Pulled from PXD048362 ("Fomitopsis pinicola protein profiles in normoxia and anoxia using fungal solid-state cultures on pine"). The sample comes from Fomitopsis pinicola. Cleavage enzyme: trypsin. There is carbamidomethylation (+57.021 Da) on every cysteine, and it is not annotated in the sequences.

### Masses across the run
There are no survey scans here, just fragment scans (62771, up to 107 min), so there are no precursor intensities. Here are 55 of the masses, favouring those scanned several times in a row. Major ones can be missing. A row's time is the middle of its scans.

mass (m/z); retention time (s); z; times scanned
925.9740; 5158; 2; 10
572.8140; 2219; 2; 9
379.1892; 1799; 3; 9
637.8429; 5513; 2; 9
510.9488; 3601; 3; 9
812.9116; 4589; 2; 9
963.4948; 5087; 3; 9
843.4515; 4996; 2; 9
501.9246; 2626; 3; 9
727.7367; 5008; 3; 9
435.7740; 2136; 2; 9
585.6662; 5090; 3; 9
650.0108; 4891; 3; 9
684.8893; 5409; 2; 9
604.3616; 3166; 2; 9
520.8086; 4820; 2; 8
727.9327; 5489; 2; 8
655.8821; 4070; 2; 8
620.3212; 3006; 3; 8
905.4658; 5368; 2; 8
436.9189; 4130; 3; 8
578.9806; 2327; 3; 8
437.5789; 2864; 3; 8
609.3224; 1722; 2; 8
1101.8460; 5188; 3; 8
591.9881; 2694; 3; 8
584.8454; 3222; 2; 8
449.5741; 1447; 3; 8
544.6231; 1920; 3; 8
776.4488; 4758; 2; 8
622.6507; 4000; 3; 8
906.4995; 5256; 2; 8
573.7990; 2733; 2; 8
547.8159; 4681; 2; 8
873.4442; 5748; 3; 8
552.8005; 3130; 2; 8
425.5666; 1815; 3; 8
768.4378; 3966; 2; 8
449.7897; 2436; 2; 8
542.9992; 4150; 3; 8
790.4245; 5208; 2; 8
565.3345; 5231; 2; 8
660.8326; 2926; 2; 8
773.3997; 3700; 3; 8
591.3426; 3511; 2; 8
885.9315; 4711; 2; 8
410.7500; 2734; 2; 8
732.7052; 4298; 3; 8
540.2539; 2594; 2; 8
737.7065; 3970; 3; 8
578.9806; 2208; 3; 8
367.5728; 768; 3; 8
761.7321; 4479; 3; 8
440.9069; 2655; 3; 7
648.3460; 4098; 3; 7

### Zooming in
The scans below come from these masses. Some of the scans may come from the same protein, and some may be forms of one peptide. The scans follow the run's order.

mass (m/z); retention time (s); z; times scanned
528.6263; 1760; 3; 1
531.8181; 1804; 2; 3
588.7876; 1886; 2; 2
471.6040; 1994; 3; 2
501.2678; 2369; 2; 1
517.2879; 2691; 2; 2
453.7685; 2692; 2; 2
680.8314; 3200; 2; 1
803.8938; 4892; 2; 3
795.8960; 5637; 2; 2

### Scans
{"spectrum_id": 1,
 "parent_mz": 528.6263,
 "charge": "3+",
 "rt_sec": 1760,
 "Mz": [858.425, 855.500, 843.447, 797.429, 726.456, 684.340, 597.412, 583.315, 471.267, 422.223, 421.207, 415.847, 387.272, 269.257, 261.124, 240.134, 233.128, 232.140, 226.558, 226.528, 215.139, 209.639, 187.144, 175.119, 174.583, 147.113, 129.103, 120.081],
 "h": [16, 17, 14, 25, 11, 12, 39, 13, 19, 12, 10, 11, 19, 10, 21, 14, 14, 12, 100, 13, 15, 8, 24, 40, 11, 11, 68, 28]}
Matched peaks: {"y1": 175.119, "b2-H2O": 240.134, "y3": 387.272, "b7-NH3++": 421.207, "y5": 597.412, "y6": 726.456, "y7": 855.500, "b7": 858.425}
ID: EKDDLKEEPIIVR
Probability: 0.90
Close rivals: none found
Protein: ADF-H domain-containing protein (FOMPIDRAFT_1022924, S8FVP2, Fomitopsis schrenkii)

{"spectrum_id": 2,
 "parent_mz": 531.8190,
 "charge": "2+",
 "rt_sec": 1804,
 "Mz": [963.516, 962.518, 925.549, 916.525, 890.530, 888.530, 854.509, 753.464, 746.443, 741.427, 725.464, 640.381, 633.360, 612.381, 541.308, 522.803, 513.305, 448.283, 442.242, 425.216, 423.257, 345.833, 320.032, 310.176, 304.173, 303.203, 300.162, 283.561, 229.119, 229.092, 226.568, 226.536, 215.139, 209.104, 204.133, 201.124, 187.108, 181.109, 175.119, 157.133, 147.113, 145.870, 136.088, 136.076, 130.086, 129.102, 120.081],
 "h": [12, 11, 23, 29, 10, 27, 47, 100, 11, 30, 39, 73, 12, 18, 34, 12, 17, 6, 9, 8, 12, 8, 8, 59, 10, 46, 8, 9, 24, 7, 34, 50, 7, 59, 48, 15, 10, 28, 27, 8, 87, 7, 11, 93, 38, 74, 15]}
Matched peaks: {"y1-H2O": 129.102, "y1-NH3": 130.086, "imm(Y)": 136.076, "y1": 147.113, "internal-VE-CO": 201.124, "internal-VE": 229.119, "y2": 310.176, "y3": 423.257, "b4-NH3": 425.216, "b4": 442.242, "b5": 541.308, "a6": 612.381, "b6": 640.381, "a7": 725.464, "b7": 753.464, "y8-H2O": 888.530, "b8": 916.525}
ID: RGVEVVLYK
Probability: 0.99
Close rivals: none found
Protein: Uncharacterized protein (FOMPIDRAFT_1047580, S8EE71, Fomitopsis schrenkii)

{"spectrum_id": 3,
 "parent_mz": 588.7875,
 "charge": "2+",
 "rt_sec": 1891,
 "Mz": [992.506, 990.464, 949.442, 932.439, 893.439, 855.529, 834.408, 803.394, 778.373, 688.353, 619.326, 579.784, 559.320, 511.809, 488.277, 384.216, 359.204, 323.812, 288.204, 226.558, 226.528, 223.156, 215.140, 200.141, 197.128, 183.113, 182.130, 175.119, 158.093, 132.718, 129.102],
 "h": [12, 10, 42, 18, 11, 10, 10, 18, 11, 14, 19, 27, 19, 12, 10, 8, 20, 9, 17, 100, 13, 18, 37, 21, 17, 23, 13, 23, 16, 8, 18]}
Matched peaks: {"y1-NH3": 158.093, "y1": 175.119, "a2": 200.141, "y2": 288.204, "precursor-H2O++": 579.784, "y5": 619.326, "y7": 834.408, "y8": 949.442}
ID: QVDSQMAELR
Probability: 0.99
Close rivals: none found
Protein: Uncharacterized protein (FOMPIDRAFT_1047580, S8EE71, Fomitopsis schrenkii)
Looks chimeric with: ELEDESLPSR (2+), giving y3 359.204, y5 559.320, y7 803.394, y8 932.439

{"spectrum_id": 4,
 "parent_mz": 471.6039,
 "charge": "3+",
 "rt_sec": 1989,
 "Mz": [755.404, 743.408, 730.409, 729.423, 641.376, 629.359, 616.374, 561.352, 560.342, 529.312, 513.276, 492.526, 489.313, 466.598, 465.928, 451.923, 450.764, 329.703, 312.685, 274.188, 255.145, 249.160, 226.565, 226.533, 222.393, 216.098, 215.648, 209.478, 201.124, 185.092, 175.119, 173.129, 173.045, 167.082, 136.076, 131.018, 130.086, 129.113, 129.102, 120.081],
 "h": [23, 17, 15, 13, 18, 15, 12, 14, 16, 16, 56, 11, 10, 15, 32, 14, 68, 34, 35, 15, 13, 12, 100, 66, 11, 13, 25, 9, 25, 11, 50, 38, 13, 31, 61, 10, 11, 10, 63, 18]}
Matched peaks: {"a1": 129.113, "y1": 175.119, "y3++": 215.648, "y2": 274.188, "y5++": 329.703, "y7++": 450.764, "precursor-NH3+++": 465.928, "b4": 513.276, "y5-NH3": 641.376, "b6": 755.404}
ID: RLQDLELDRVR
Probability: 0.99
Close rivals: none found
Protein: Uncharacterized protein (FOMPIDRAFT_1047580, S8EE71, Fomitopsis schrenkii)

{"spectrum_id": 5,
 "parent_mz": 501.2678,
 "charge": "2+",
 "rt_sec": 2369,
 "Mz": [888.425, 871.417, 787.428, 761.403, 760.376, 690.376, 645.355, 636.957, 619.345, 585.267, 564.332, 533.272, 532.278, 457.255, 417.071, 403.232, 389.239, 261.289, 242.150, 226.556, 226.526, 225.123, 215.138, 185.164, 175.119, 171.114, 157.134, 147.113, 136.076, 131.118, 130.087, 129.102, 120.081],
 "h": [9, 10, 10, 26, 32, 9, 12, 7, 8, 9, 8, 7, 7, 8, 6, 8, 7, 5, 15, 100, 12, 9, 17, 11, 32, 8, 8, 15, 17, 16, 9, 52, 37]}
Matched peaks: {"y1": 175.119, "b2-NH3": 225.123, "b2": 242.150, "y3": 403.232, "y4": 532.278, "y5": 645.355, "y6": 760.376, "y7-NH3": 871.417, "y7": 888.425}
ID: LQDLELDR
Probability: 0.99
Close rivals: none found
Protein: Uncharacterized protein (FOMPIDRAFT_1047580, S8EE71, Fomitopsis schrenkii)

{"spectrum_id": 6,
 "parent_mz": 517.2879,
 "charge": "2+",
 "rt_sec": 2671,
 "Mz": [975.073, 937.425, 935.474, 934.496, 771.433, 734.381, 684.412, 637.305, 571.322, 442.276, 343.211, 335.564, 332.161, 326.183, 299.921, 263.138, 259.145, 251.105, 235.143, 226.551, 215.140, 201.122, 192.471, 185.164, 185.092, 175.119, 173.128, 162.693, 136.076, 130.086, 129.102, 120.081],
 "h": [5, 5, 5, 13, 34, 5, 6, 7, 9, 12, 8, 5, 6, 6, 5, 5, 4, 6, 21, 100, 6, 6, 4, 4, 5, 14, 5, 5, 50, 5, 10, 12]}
Matched peaks: {"imm(Y)": 136.076, "internal-SL-CO": 173.128, "y1": 175.119, "internal-SL": 201.122, "a2": 235.143, "b2": 263.138, "y3-NH3": 326.183, "b3-H2O": 332.161, "y3": 343.211, "y4": 442.276, "y5": 571.322, "y6": 684.412, "y7": 771.433, "y8": 934.496}
ID: VYSLEVPAR
Probability: 0.95
Close rivals: none found
Protein: ADF-H domain-containing protein (FOMPIDRAFT_1022924, S8FVP2, Fomitopsis schrenkii)

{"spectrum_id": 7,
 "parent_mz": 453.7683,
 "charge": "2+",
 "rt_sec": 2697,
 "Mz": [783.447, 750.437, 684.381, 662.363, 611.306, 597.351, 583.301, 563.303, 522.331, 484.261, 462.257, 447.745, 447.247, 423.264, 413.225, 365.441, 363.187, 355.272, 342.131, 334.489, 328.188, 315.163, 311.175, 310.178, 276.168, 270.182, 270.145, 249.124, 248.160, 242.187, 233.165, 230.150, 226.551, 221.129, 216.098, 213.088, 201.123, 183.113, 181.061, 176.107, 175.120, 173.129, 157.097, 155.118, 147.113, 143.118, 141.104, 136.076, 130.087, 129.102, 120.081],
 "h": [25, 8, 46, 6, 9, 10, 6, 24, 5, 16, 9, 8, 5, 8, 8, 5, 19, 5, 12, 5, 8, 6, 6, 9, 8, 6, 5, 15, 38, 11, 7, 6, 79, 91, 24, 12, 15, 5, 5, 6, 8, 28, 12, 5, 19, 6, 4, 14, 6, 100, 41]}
Relative to scan 2, the neutral mass is about 156.10 Da lighter. Shared peaks include scan 2's y1, y2 and y3. Shifted by that mass: scan 2's b7 to 597.351 (b6 here).
Matched peaks: {"a2": 129.102, "y1-NH3": 130.087, "imm(Y)": 136.076, "y1": 147.113, "b2": 157.097, "y2": 310.178, "internal-VEV": 328.188, "y3": 423.264, "y4": 522.331, "b6": 597.351, "y6": 750.437}
ID: GVEVVLYK
Probability: 0.98
Close rivals: none found
Protein: Uncharacterized protein (FOMPIDRAFT_1047580, S8EE71, Fomitopsis schrenkii)
Looks chimeric with: TFLSQVSIAHTR (3+), giving y1 175.120, b2 249.124, y2 276.168, y3 413.225, y4 484.261, y6 684.381, y7 783.447

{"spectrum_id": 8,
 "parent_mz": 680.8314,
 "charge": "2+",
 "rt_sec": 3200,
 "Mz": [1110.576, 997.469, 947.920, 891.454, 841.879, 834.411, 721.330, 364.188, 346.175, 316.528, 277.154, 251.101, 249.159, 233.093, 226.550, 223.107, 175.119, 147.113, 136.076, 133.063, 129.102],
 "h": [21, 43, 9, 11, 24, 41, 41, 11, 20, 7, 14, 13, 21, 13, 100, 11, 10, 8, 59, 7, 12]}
Matched peaks: {"imm(Y)": 136.076, "y1": 175.119, "a2": 223.107, "b2-H2O": 233.093, "internal-LY-CO": 249.159, "b2": 251.101, "internal-LY": 277.154, "b3-H2O": 346.175, "b3": 364.188, "y6": 721.330, "y7": 834.411, "y8": 997.469, "y9": 1110.576}
ID: YSLYLTCTSPR
Probability: 0.99
Close rivals: none found
Protein: Uncharacterized protein (FOMPIDRAFT_1047580, S8EE71, Fomitopsis schrenkii)

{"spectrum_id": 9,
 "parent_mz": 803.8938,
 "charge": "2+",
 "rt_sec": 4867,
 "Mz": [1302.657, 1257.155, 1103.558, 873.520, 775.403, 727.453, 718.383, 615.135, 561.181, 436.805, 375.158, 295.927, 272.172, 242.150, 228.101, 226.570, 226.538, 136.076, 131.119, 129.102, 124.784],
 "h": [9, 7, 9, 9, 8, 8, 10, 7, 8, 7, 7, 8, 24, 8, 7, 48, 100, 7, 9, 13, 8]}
Matched peaks: {"b2": 242.150, "y2": 272.172, "y7": 873.520, "y9": 1103.558}
ID: IQDM(ox)DDFLEVIPR
Probability: 0.90
Close rivals: none found
Protein: Uncharacterized protein (FOMPIDRAFT_1047580, S8EE71, Fomitopsis schrenkii)

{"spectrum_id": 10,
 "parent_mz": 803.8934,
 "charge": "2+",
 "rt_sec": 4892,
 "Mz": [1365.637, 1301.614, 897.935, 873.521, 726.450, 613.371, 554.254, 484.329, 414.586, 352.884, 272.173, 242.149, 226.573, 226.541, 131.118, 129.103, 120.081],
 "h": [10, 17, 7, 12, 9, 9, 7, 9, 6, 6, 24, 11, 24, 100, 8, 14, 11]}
The same precursor as scan 9 and at about the same time. Recurring here: scan 9's b2, y2 and y7.
Matched peaks: {"imm(F)": 120.081, "b2": 242.149, "y2": 272.173, "y4": 484.329, "y5": 613.371, "y6": 726.450, "y7": 873.521, "y11": 1365.637}
ID: IQDM(ox)DDFLEVIPR
Probability: 0.99
Close rivals: none found
Protein: Uncharacterized protein (FOMPIDRAFT_1047580, S8EE71, Fomitopsis schrenkii)

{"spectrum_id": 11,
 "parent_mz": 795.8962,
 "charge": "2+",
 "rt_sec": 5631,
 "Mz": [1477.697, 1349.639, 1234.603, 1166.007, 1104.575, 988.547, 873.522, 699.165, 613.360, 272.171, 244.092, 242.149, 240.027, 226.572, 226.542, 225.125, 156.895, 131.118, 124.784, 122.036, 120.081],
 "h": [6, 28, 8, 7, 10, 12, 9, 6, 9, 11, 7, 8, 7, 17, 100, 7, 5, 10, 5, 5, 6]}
Compared with scan 10, the neutral mass is about 15.99 Da lighter. The peaks in common include that scan's b2, y2, y5 and y7. Moved by the same mass: scan 10's y11 to 1349.639.
Matched peaks: {"imm(F)": 120.081, "b2-NH3": 225.125, "b2": 242.149, "y2": 272.171, "y5": 613.360, "y7": 873.522, "y8": 988.547, "y10": 1234.603, "y11": 1349.639, "y12": 1477.697}
ID: IQDMDDFLEVIPR
Probability: 0.99
Close rivals: none found
Protein: Uncharacterized protein (FOMPIDRAFT_1047580, S8EE71, Fomitopsis schrenkii)

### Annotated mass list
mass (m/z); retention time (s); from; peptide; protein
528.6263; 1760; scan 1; EKDDLKEEPIIVR; ADF-H domain-containing protein (S8FVP2)
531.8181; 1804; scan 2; RGVEVVLYK; Uncharacterized protein (S8EE71)
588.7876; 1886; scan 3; QVDSQMAELR; Uncharacterized protein (S8EE71)
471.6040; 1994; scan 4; RLQDLELDRVR; Uncharacterized protein (S8EE71)
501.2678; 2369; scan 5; LQDLELDR; Uncharacterized protein (S8EE71)
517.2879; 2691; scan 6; VYSLEVPAR; ADF-H domain-containing protein (S8FVP2)
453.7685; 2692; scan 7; GVEVVLYK; Uncharacterized protein (S8EE71)
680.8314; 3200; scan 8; YSLYLTCTSPR; Uncharacterized protein (S8EE71)
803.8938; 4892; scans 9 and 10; IQDM(ox)DDFLEVIPR; Uncharacterized protein (S8EE71)
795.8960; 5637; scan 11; IQDMDDFLEVIPR; Uncharacterized protein (S8EE71)

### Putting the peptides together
- Scans 1 and 6: 2 peptides of ADF-H domain-containing protein (FOMPIDRAFT_1022924, S8FVP2, Fomitopsis schrenkii). These scans cover residues 111-132 of its 144 residues.
- Scans 2, 3, 4, 5, 7, 8, 9, 10 and 11: 7 peptides of Uncharacterized protein (FOMPIDRAFT_1047580, S8EE71, Fomitopsis schrenkii). These scans cover residues 178-188, 472-484, 547-555, 616-625 and 658-668 of its 676 residues.